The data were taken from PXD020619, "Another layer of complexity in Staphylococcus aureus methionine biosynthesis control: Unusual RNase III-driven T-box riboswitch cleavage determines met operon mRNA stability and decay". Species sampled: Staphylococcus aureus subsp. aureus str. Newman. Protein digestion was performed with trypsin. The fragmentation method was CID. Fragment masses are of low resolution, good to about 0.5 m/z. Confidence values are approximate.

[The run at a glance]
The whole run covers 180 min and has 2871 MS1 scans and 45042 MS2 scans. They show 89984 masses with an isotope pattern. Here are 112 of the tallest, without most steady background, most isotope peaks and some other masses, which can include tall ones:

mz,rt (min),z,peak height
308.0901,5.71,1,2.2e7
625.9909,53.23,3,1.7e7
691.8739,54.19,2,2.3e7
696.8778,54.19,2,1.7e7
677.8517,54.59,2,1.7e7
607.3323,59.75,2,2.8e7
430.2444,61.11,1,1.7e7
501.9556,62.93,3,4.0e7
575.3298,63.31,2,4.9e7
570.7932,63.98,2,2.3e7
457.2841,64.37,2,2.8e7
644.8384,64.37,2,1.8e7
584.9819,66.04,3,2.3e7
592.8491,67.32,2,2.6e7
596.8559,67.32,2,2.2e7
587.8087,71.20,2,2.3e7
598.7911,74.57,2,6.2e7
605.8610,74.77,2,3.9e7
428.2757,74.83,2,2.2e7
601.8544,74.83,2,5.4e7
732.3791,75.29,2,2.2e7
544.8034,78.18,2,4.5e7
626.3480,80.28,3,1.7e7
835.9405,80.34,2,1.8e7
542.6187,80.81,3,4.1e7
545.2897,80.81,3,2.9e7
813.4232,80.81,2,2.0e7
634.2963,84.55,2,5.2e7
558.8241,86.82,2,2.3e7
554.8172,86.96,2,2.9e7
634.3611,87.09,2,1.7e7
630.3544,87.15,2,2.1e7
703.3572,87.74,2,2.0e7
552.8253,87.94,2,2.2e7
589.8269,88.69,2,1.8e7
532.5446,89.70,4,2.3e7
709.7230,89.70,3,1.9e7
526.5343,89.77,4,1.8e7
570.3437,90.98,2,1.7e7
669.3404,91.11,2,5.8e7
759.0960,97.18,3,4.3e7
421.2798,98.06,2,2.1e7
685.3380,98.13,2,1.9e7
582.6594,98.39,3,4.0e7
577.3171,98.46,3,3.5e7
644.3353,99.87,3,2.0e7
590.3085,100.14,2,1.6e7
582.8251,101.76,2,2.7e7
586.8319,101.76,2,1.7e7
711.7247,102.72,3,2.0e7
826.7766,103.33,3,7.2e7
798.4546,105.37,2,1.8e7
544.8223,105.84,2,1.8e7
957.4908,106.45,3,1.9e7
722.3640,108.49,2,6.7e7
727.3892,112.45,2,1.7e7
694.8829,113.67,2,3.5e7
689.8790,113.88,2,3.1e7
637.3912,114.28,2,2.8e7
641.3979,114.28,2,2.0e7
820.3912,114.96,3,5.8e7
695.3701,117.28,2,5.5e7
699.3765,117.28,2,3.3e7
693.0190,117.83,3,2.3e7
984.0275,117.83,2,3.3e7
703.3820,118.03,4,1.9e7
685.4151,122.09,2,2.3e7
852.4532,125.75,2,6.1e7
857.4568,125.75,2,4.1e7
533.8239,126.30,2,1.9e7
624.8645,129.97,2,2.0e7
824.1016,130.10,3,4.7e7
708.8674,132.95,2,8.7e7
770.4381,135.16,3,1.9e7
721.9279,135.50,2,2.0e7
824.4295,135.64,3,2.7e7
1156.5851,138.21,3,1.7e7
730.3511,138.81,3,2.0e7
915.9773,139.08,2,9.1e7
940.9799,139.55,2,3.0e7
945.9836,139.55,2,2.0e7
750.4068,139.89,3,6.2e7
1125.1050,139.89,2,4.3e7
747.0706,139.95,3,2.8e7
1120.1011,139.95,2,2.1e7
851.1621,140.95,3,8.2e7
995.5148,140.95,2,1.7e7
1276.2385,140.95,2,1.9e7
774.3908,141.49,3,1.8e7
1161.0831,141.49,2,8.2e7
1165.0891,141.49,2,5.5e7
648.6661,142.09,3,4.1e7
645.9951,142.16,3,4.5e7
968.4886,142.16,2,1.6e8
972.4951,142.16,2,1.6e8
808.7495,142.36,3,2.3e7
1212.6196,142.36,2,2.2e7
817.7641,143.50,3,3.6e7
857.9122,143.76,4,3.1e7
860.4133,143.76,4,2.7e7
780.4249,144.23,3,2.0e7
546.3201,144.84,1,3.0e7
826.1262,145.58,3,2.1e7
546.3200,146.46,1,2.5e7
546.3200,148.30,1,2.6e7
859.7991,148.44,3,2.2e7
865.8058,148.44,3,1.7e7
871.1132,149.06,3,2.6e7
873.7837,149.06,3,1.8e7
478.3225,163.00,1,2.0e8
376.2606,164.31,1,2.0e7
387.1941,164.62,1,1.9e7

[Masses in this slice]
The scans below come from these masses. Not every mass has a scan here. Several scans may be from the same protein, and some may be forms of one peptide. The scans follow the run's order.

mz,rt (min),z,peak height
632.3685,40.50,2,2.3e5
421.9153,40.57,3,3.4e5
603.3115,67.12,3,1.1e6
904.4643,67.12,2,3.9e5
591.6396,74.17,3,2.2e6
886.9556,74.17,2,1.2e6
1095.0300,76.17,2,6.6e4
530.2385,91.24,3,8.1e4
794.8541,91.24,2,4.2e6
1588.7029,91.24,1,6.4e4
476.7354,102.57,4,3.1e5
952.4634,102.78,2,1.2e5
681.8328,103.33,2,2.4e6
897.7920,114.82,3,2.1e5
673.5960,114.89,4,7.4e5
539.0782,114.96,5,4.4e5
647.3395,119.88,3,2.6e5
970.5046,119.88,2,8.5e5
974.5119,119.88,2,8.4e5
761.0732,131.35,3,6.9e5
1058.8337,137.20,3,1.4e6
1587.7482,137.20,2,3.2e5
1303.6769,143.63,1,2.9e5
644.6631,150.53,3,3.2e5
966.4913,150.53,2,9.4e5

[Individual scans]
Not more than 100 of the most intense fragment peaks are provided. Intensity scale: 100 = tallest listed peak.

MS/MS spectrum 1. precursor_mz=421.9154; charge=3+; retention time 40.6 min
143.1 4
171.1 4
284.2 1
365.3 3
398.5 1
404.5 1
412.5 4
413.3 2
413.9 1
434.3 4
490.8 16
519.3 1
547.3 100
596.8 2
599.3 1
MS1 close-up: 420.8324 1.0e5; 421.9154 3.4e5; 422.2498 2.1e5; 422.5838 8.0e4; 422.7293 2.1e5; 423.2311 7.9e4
Interpretation: AVIIATGAEYKK [0.90]
Ions assigned:
- 434.3: y8++
- 490.8: y9++
- 547.3: y10++
- 365.3: y10+++
- 171.1: b2+
- 143.1: a2+

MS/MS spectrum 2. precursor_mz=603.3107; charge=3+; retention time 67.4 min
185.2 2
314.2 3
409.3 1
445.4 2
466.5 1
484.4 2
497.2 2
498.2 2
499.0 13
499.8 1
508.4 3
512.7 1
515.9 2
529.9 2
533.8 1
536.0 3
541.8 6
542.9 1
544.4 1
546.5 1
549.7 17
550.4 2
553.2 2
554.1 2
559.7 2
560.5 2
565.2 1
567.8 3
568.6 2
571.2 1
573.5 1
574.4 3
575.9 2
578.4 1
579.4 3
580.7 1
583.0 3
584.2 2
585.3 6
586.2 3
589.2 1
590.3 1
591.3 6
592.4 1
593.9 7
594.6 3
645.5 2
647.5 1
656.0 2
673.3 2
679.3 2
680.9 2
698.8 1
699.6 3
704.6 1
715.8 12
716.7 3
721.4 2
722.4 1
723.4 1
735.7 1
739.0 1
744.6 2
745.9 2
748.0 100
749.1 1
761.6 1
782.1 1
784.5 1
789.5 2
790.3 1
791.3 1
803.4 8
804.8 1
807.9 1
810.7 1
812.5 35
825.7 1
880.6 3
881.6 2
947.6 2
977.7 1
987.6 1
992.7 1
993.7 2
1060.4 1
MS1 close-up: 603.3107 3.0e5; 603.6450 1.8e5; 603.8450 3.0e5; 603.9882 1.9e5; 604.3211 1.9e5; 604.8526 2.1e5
Interpretation: ALEPSIVGQEHYEVAR(+10.01) [0.99]
Ions assigned:
- 549.7: y9++
- 699.6: y12++
- 748.0: y13++
- 499.0: y13+++
- 314.2: b3+
- 498.2: b5+
- 812.5: y14++ or b15++

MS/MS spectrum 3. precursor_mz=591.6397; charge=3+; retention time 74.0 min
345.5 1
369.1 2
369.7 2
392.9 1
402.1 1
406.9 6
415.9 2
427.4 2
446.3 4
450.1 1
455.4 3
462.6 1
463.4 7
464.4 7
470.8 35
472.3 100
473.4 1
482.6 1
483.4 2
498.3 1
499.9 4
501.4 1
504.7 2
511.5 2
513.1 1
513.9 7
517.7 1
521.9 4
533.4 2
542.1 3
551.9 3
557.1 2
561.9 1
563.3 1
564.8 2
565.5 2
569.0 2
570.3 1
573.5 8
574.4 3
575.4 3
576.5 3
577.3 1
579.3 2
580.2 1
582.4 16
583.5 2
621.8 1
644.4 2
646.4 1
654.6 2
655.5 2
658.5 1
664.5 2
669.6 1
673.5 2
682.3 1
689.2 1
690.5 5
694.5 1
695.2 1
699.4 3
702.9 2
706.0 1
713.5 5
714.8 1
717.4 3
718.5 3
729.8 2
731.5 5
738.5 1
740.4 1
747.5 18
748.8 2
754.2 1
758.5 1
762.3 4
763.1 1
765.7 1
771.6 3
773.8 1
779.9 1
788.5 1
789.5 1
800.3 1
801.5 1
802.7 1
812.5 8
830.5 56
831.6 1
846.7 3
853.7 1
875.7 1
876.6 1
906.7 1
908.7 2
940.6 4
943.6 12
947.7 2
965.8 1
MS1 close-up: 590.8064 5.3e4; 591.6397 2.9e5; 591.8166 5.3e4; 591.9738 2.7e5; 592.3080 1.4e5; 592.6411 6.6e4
Interpretation: DTGKEISVPVGDETLGR [0.99]
Ions assigned:
- 446.3: y4+
- 575.4: y5+
- 690.5: y6+
- 747.5: y7+
- 943.6: y9+
- 472.3: y9++
- 521.9: y10++
- 644.4: b6+
- 731.5: b7+
- 830.5: b8+
- 664.5: b13++
- 771.6: b15++
- 673.5: y6-NH3+
- 713.5: b7-H2O+
- 812.5: b8-H2O+
- 831.6: b8+ isotope

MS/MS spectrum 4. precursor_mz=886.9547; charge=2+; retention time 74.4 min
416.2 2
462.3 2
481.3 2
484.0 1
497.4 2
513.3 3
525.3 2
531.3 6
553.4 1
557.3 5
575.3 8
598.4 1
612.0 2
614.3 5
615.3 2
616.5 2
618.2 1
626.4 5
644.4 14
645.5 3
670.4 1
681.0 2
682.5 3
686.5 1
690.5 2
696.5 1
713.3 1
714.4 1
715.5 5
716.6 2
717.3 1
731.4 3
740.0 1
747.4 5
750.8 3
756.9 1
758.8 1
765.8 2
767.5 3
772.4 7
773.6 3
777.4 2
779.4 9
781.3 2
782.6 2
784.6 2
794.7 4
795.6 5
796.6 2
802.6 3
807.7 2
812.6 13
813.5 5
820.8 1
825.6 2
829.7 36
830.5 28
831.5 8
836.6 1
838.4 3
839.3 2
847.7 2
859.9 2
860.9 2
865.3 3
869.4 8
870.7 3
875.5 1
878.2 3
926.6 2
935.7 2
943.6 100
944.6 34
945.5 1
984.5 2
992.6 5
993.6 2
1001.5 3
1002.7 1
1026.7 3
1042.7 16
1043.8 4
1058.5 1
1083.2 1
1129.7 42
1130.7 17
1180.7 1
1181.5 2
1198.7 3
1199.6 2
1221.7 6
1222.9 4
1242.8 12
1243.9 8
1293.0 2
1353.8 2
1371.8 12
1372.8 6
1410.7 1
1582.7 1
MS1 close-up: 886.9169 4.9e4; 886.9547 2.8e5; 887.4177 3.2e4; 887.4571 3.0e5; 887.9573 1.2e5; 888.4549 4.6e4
Same neutral mass as scan 3, in a different charge state and at about the same time. The peaks in common include scan 3's b6+, b7+, y5+, y7+ and y9+.
Interpretation: DTGKEISVPVGDETLGR [0.99]
Ions assigned:
- 575.3: y5+
- 747.4: y7+
- 943.6: y9+
- 1042.7: y10+
- 1129.7: y11+
- 1242.8: y12+
- 1371.8: y13+
- 779.4: y15++
- 829.7: y16++
- 531.3: b5+
- 644.4: b6+
- 731.4: b7+
- 1026.7: b10+
- 1198.7: b12+
- 557.3: y5-H2O+
- 1353.8: y13-H2O+
- 513.3: b5-H2O+
- 626.4: b6-H2O+
- 812.6: b8-H2O+
- 802.6: a8+
- 878.2: prec-H2O++
- 645.5: b6+ isotope
- 944.6: y9+ isotope
- 1043.8: y10+ isotope
- 1130.7: y11+ isotope
- 1199.6: b12+ isotope
- 1243.9: y12+ isotope
- 1372.8: y13+ isotope

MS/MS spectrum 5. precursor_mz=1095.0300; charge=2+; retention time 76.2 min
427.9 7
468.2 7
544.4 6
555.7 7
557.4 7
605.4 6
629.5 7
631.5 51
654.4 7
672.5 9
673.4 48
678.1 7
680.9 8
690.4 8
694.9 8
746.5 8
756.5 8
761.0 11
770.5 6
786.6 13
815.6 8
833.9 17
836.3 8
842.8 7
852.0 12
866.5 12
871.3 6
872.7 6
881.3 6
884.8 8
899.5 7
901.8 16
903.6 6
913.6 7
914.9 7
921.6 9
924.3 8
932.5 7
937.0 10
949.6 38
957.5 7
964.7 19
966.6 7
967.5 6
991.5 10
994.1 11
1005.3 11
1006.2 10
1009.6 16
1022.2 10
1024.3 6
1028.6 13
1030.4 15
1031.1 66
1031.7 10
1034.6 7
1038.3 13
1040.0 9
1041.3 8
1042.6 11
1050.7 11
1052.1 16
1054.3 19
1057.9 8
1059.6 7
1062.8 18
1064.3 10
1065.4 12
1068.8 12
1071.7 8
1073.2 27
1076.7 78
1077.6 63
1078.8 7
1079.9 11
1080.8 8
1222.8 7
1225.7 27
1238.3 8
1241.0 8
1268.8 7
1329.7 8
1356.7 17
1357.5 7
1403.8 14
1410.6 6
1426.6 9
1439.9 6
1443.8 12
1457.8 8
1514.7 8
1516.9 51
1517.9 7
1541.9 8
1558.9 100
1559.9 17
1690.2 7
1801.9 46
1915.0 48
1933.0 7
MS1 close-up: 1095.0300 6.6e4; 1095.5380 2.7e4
Interpretation: TREGNDLYFEMSDSGVIKK [0.99]
Ions assigned:
- 544.4: y5+
- 631.5: y6+
- 746.5: y7+
- 964.7: y9+
- 1403.8: y12+
- 1516.9: y13+
- 966.6: y17++
- 673.4: b6+
- 786.6: b7+
- 949.6: b8+
- 1225.7: b10+
- 1356.7: b11+
- 1443.8: b12+
- 1558.9: b13+
- 852.0: b15++
- 1801.9: b16+
- 1915.0: b17+
- 1022.2: b18++
- 815.6: y8-H2O+
- 1222.8: y11-H2O+
- 932.5: b8-NH3+
- 921.6: a8+
- 1517.9: y13+ isotope
- 1559.9: b13+ isotope

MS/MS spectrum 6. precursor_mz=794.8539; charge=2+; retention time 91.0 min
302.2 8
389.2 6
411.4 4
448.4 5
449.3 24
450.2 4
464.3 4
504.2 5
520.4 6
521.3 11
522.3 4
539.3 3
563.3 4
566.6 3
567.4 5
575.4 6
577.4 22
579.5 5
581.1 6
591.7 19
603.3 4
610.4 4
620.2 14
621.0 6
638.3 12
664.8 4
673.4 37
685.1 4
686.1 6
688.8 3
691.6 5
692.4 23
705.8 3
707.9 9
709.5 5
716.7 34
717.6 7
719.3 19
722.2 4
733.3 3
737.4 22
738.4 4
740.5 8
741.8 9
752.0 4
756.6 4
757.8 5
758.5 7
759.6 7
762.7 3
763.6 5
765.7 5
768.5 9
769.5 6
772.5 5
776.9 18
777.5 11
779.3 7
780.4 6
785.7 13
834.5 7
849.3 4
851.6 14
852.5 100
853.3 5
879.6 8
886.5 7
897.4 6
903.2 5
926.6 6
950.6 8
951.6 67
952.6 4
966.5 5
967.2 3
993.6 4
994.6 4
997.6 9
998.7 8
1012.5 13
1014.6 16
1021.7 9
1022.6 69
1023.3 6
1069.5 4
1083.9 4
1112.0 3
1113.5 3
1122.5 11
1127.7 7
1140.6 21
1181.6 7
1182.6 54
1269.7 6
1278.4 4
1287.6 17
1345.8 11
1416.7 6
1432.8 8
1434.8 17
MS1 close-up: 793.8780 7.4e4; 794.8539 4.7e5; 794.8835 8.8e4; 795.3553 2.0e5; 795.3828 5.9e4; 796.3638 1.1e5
Interpretation: GVSYC(+57.02)AVC(+57.02)DGAFFK(+8.01) [0.99]
Ions assigned:
- 302.2: y2+
- 449.3: y3+
- 520.4: y4+
- 577.4: y5+
- 692.4: y6+
- 852.5: y7+
- 951.6: y8+
- 1022.6: y9+
- 1182.6: y10+
- 1345.8: y11+
- 673.4: y11++
- 1432.8: y12+
- 716.7: y12++
- 567.4: b5+
- 638.3: b6+
- 737.4: b7+
- 897.4: b8+
- 1012.5: b9+
- 1069.5: b10+
- 1140.6: b11+
- 1287.6: b12+
- 1434.8: b13+
- 834.5: y7-H2O+
- 707.9: y12-H2O++
- 389.2: b4-H2O+
- 620.2: b6-H2O+
- 1122.5: b11-H2O+
- 1269.7: b12-H2O+
- 1416.7: b13-H2O+
- 539.3: a5+
- 610.4: a6+
- 450.2: y3+ isotope
- 738.4: b7+ isotope
- 853.3: y7+ isotope
- 952.6: y8+ isotope

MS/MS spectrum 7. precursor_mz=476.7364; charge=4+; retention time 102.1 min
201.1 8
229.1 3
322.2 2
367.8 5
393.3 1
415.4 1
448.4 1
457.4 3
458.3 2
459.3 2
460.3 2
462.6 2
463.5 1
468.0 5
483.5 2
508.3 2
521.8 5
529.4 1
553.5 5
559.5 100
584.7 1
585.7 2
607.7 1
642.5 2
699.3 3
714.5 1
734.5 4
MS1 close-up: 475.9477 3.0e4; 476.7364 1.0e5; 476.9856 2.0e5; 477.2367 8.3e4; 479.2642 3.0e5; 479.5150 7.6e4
Interpretation: DILDGKYDHIPEDAFR [0.99]
Ions assigned:
- 734.5: y6+
- 367.8: y6++
- 521.8: y13+++
- 559.5: y14+++
- 229.1: b2+
- 457.4: b4+
- 201.1: a2+

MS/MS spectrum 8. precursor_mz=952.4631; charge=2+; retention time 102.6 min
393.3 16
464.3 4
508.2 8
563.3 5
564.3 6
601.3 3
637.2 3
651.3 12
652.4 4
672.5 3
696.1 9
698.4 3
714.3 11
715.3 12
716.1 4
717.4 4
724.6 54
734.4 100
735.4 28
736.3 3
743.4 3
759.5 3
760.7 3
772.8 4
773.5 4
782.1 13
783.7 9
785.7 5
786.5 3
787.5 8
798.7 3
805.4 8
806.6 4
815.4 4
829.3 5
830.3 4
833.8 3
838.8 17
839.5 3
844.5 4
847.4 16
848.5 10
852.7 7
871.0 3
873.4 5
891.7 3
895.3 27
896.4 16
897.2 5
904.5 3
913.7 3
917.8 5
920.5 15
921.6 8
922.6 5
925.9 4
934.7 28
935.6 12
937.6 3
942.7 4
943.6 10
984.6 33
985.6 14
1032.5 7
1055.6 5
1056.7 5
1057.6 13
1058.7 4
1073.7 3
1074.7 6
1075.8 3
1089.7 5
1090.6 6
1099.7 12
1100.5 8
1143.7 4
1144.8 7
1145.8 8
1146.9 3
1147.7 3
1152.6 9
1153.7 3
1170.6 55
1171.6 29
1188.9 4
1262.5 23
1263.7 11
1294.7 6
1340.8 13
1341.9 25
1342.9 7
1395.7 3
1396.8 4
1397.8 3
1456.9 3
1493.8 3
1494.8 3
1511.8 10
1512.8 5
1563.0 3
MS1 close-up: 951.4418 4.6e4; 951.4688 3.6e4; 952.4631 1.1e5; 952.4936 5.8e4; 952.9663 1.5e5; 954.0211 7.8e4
Interpretation: DILDGKYDHIPEDAFR [0.99]
Ions assigned:
- 393.3: y3+
- 734.4: y6+
- 847.4: y7+
- 984.6: y8+
- 1099.7: y9+
- 1262.5: y10+
- 696.1: y11++
- 724.6: y12++
- 782.1: y13++
- 838.8: y14++
- 895.3: y15++
- 805.4: b7+
- 920.5: b8+
- 1057.6: b9+
- 1170.6: b10+
- 1396.8: b12+
- 1511.8: b13+
- 717.4: y6-NH3+
- 787.5: b7-H2O+
- 1152.6: b10-H2O+
- 1493.8: b13-H2O+
- 1494.8: b13-NH3+
- 943.6: prec-H2O++
- 735.4: y6+ isotope
- 806.6: b7+ isotope
- 848.5: y7+ isotope
- 921.6: b8+ isotope
- 985.6: y8+ isotope
- 1058.7: b9+ isotope
- 1100.5: y9+ isotope
- 1171.6: b10+ isotope
- 1263.7: y10+ isotope
- 1397.8: b12+ isotope
- 1512.8: b13+ isotope

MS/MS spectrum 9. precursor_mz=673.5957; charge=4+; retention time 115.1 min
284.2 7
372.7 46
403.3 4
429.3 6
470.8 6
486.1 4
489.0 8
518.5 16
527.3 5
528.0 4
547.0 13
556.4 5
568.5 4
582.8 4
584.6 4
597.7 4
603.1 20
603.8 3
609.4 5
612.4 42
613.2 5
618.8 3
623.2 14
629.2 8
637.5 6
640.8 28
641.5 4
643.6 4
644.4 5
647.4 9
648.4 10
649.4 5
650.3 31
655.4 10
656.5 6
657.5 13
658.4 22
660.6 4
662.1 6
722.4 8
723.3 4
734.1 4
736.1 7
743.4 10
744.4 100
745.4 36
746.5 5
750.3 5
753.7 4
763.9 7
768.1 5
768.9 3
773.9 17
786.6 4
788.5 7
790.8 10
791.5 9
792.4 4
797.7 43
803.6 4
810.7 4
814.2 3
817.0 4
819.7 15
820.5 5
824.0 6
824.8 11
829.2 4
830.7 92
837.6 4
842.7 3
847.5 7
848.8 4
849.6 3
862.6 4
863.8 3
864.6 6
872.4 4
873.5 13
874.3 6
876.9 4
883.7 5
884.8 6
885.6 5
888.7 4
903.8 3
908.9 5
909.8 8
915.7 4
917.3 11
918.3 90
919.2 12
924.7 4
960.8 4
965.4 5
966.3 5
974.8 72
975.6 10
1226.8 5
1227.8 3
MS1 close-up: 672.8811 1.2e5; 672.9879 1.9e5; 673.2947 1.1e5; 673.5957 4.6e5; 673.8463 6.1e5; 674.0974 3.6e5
Interpretation: TTVANFK(+8.01)DILDGK(+8.01)YDHIPEDAFR(+10.01) [0.99]
Ions assigned:
- 403.3: y3+
- 518.5: y4+
- 647.4: y5+
- 744.4: y6+
- 372.7: y6++
- 790.8: y13++
- 603.1: y15+++
- 773.9: y19+++
- 797.7: y20+++
- 830.7: y21+++
- 1226.8: b11+
- 918.3: b16++
- 612.4: b16+++
- 974.8: b17++
- 650.3: b17+++
- 629.2: y5-H2O+
- 745.4: y6+ isotope
- 1227.8: b11+ isotope

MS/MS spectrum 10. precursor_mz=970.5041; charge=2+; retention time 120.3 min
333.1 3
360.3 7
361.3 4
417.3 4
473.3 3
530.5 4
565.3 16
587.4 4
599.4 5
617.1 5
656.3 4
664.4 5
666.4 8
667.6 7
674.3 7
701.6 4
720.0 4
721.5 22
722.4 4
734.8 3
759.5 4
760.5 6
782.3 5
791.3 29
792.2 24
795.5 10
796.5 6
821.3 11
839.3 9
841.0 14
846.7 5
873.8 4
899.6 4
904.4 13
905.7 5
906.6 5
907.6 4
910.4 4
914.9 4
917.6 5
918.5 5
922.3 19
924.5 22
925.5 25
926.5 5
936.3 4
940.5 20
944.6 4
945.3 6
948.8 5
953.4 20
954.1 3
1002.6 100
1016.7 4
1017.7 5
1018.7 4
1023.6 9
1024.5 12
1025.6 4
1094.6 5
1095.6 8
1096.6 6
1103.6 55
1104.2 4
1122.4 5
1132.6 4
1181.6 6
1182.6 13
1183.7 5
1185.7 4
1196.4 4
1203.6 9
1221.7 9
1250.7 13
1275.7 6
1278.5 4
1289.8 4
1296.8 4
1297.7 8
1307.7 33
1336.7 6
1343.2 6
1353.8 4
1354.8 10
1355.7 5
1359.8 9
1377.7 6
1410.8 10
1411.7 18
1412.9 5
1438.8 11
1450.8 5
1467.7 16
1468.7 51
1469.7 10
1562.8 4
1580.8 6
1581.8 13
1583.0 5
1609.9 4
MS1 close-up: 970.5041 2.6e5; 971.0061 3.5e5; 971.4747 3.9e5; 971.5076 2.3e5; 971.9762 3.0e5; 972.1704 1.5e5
Interpretation: LFVIGGGDSAVEEGTFLTK [0.99]
Ions assigned:
- 666.4: y6+
- 795.5: y7+
- 924.5: y8+
- 1023.6: y9+
- 1094.6: y10+
- 1181.6: y11+
- 1296.8: y12+
- 1353.8: y13+
- 1410.8: y14+
- 1467.7: y15+
- 1580.8: y16+
- 791.3: y16++
- 360.3: b3+
- 473.3: b4+
- 530.5: b5+
- 587.4: b6+
- 759.5: b8+
- 846.7: b9+
- 917.6: b10+
- 1016.7: b11+
- 1336.7: y13-NH3+
- 899.6: b10-H2O+
- 796.5: y7+ isotope

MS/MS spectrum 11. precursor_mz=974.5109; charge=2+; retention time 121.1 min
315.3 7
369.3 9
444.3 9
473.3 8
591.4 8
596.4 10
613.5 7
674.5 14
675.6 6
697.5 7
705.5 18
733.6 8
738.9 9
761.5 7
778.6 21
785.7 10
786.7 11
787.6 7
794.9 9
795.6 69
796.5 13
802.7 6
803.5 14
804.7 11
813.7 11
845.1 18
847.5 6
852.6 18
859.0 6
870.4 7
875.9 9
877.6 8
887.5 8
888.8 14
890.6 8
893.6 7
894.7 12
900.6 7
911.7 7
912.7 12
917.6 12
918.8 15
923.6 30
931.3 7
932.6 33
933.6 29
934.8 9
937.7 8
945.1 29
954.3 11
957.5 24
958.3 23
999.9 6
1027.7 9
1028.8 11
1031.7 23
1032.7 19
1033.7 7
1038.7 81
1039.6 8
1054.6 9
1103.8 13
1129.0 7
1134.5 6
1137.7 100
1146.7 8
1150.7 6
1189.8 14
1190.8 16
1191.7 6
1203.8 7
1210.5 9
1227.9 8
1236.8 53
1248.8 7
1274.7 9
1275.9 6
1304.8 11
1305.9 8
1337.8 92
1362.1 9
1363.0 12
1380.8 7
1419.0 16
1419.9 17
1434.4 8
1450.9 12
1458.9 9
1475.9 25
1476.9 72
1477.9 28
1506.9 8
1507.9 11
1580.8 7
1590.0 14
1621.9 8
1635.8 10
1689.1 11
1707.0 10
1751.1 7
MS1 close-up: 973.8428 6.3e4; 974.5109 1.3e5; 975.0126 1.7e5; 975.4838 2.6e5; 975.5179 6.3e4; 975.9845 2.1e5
Relative to scan 10, the neutral mass is about 8.01 Da heavier. Recurring here: scan 10's b4+ and b10+. Shifted by that mass: that scan's y6+ to 674.5, y7+ to 803.5, y8+ to 932.6, y9+ to 1031.7, y11+ to 1189.8.
Interpretation: LFVIGGGDSAVEEGTFLTK(+8.01) [0.90]
Ions assigned:
- 369.3: y3+
- 674.5: y6+
- 803.5: y7+
- 932.6: y8+
- 1031.7: y9+
- 1189.8: y11+
- 1304.8: y12+
- 1419.0: y14+
- 1475.9: y15+
- 473.3: b4+
- 917.6: b10+
- 1274.7: b13+
- 900.6: b10-NH3+
- 675.6: y6+ isotope
- 1032.7: y9+ isotope
- 1275.9: b13+ isotope
- 1305.9: y12+ isotope
- 1419.9: y14+ isotope

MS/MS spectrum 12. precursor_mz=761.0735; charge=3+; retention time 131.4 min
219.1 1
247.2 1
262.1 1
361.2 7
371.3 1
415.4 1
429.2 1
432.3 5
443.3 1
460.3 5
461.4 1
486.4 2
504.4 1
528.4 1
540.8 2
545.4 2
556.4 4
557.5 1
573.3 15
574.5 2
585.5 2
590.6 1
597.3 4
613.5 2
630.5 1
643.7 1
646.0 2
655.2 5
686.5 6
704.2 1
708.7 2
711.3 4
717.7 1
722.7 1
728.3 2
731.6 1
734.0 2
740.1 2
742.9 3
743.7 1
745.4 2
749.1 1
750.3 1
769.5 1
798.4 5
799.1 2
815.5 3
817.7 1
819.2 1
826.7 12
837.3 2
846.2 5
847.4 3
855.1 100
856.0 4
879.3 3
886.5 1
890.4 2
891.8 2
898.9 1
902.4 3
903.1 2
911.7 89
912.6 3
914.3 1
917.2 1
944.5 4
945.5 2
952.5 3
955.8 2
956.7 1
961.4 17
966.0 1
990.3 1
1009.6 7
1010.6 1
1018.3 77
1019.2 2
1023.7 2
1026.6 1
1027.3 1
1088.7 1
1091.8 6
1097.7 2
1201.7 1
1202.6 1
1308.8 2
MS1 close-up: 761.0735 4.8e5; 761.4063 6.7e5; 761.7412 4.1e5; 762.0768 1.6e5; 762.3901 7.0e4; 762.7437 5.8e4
Interpretation: VFNVLGETIDLK(+8.01)EEISDSVR(+10.01) [0.99]
Ions assigned:
- 486.4: y4+
- 686.5: y6+
- 815.5: y7+
- 944.5: y8+
- 540.8: y9++
- 597.3: y10++
- 711.3: y12++
- 826.7: y14++
- 911.7: y16++
- 961.4: y17++
- 1018.3: y18++
- 1091.8: y19++
- 361.2: b3+
- 460.3: b4+
- 432.3: a4+
- 573.3: y5+ or b5+
- 855.1: y15++ or b15++
- 461.4: b4+ isotope
- 945.5: y8+ isotope

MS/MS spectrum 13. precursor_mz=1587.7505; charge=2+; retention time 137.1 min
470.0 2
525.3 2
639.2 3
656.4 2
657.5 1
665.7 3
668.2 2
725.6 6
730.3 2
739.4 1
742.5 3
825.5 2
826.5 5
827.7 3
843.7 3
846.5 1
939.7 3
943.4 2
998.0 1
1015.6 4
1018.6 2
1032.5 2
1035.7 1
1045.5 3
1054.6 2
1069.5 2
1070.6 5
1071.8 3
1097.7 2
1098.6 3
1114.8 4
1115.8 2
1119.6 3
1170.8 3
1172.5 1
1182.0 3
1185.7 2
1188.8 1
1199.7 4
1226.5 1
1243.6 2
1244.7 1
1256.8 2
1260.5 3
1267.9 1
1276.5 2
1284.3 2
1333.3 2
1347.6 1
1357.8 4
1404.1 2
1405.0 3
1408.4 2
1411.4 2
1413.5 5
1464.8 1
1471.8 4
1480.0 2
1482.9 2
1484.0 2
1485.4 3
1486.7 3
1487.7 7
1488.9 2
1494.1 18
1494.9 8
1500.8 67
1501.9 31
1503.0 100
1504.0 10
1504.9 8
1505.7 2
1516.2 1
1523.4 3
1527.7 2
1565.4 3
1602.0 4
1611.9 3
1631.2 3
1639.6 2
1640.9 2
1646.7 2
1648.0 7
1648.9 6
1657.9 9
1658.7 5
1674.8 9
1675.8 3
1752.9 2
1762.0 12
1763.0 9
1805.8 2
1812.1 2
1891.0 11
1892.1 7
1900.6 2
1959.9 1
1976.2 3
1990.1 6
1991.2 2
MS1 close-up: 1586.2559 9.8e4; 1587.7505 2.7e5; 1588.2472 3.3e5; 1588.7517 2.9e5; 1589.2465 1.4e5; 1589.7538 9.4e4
Interpretation: GIPGGQMANTEEVENFPGFEMITGPDLSTK(+8.01) [0.99]
Ions assigned:
- 725.6: y7+
- 939.7: y9+
- 1070.6: y10+
- 1199.7: y11+
- 1500.8: y14+
- 1648.0: y15+
- 1762.0: y16+
- 1891.0: y17+
- 1990.1: y18+
- 1333.3: y24++
- 1503.0: y28++
- 1185.7: b12+
- 1674.8: b16+
- 1482.9: y14-H2O+
- 1657.9: b16-NH3+
- 1494.1: y28-H2O++ or y28-NH3++
- 1071.8: y10+ isotope
- 1484.0: y14-H2O+ isotope
- 1501.9: y14+ isotope
- 1648.9: y15+ isotope
- 1658.7: b16-NH3+ isotope
- 1675.8: b16+ isotope
- 1763.0: y16+ isotope
- 1892.1: y17+ isotope
- 1991.2: y18+ isotope

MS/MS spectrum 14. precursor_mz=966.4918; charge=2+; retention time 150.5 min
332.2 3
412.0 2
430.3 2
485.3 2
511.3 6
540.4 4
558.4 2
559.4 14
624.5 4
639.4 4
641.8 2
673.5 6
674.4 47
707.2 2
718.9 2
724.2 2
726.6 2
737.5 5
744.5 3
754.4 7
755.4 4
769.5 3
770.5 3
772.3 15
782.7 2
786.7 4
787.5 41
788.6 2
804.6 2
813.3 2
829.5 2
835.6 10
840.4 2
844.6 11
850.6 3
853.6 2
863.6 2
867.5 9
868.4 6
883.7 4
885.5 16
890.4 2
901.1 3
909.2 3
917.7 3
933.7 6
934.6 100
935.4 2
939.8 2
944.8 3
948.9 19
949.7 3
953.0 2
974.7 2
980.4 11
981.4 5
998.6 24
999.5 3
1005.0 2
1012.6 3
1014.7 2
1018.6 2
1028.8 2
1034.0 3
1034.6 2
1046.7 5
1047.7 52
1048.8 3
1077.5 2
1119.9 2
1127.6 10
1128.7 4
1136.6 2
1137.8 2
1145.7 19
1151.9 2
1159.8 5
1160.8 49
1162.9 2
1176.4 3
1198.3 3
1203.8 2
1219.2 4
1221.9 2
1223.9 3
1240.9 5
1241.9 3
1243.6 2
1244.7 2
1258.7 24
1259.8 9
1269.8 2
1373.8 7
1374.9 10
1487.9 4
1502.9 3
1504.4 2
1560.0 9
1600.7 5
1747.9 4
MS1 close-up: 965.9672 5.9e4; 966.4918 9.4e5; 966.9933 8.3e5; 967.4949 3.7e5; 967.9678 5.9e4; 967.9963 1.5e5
Interpretation: DEQGQDVLLFIDNIFR(+10.01) [0.99]
Ions assigned:
- 332.2: y2+
- 559.4: y4+
- 674.4: y5+
- 787.5: y6+
- 934.6: y7+
- 1047.7: y8+
- 1160.8: y9+
- 1259.8: y10+
- 1374.9: y11+
- 1502.9: y12+
- 1560.0: y13+
- 844.6: y14++
- 909.2: y15++
- 430.3: b4+
- 558.4: b5+
- 772.3: b7+
- 885.5: b8+
- 998.6: b9+
- 1145.7: b10+
- 1258.7: b11+
- 1373.8: b12+
- 1487.9: b13+
- 1600.7: b14+
- 1747.9: b15+
- 769.5: y6-H2O+
- 835.6: y14-H2O++
- 540.4: b5-H2O+
- 754.4: b7-H2O+
- 867.5: b8-H2O+
- 1127.6: b10-H2O+
- 788.6: y6+ isotope
- 999.5: b9+ isotope
- 1048.8: y8+ isotope

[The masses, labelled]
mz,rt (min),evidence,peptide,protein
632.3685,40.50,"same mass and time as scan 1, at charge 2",AVIIATGAEYKK,trxB
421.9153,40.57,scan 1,AVIIATGAEYKK,trxB
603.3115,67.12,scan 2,ALEPSIVGQEHYEVAR(+10.01),atpD
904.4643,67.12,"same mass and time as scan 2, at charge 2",ALEPSIVGQEHYEVAR(+10.01),atpD
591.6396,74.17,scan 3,DTGKEISVPVGDETLGR,atpD
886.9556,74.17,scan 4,DTGKEISVPVGDETLGR,atpD
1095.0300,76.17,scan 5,TREGNDLYFEMSDSGVIKK,atpD
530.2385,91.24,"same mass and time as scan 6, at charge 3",GVSYC(+57.02)AVC(+57.02)DGAFFK(+8.01),trxB
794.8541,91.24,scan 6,GVSYC(+57.02)AVC(+57.02)DGAFFK(+8.01),trxB
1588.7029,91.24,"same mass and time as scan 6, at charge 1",GVSYC(+57.02)AVC(+57.02)DGAFFK(+8.01),trxB
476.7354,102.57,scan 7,DILDGKYDHIPEDAFR,atpD
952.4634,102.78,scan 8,DILDGKYDHIPEDAFR,atpD
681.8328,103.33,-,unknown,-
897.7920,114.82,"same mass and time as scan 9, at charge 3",TTVANFK(+8.01)DILDGK(+8.01)YDHIPEDAFR(+10.01),atpD
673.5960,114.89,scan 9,TTVANFK(+8.01)DILDGK(+8.01)YDHIPEDAFR(+10.01),atpD
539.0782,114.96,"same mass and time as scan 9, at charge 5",TTVANFK(+8.01)DILDGK(+8.01)YDHIPEDAFR(+10.01),atpD
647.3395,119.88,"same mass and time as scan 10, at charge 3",LFVIGGGDSAVEEGTFLTK,trxB
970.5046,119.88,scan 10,LFVIGGGDSAVEEGTFLTK,trxB
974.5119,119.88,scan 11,LFVIGGGDSAVEEGTFLTK(+8.01),trxB
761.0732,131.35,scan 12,VFNVLGETIDLK(+8.01)EEISDSVR(+10.01),atpD
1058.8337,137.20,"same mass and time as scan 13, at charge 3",GIPGGQMANTEEVENFPGFEMITGPDLSTK(+8.01),trxB
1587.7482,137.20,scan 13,GIPGGQMANTEEVENFPGFEMITGPDLSTK(+8.01),trxB
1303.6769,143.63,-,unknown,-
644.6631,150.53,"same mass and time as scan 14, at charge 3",DEQGQDVLLFIDNIFR(+10.01),atpD
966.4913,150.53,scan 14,DEQGQDVLLFIDNIFR(+10.01),atpD

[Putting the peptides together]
- Scans 1, 6, 10, 11 and 13: 4 peptides of Thioredoxin reductase (trxB, P66010). These scans cover residues 37-66, 106-117, 130-143 and 147-165 of its 311 residues.
- Scans 2, 3, 4, 5, 7, 8, 9, 12 and 14: 7 peptides of ATP synthase subunit beta (atpD, A6QIU7). These scans cover residues 75-111, 189-207, 238-253, 350-365 and 429-451 of its 470 residues.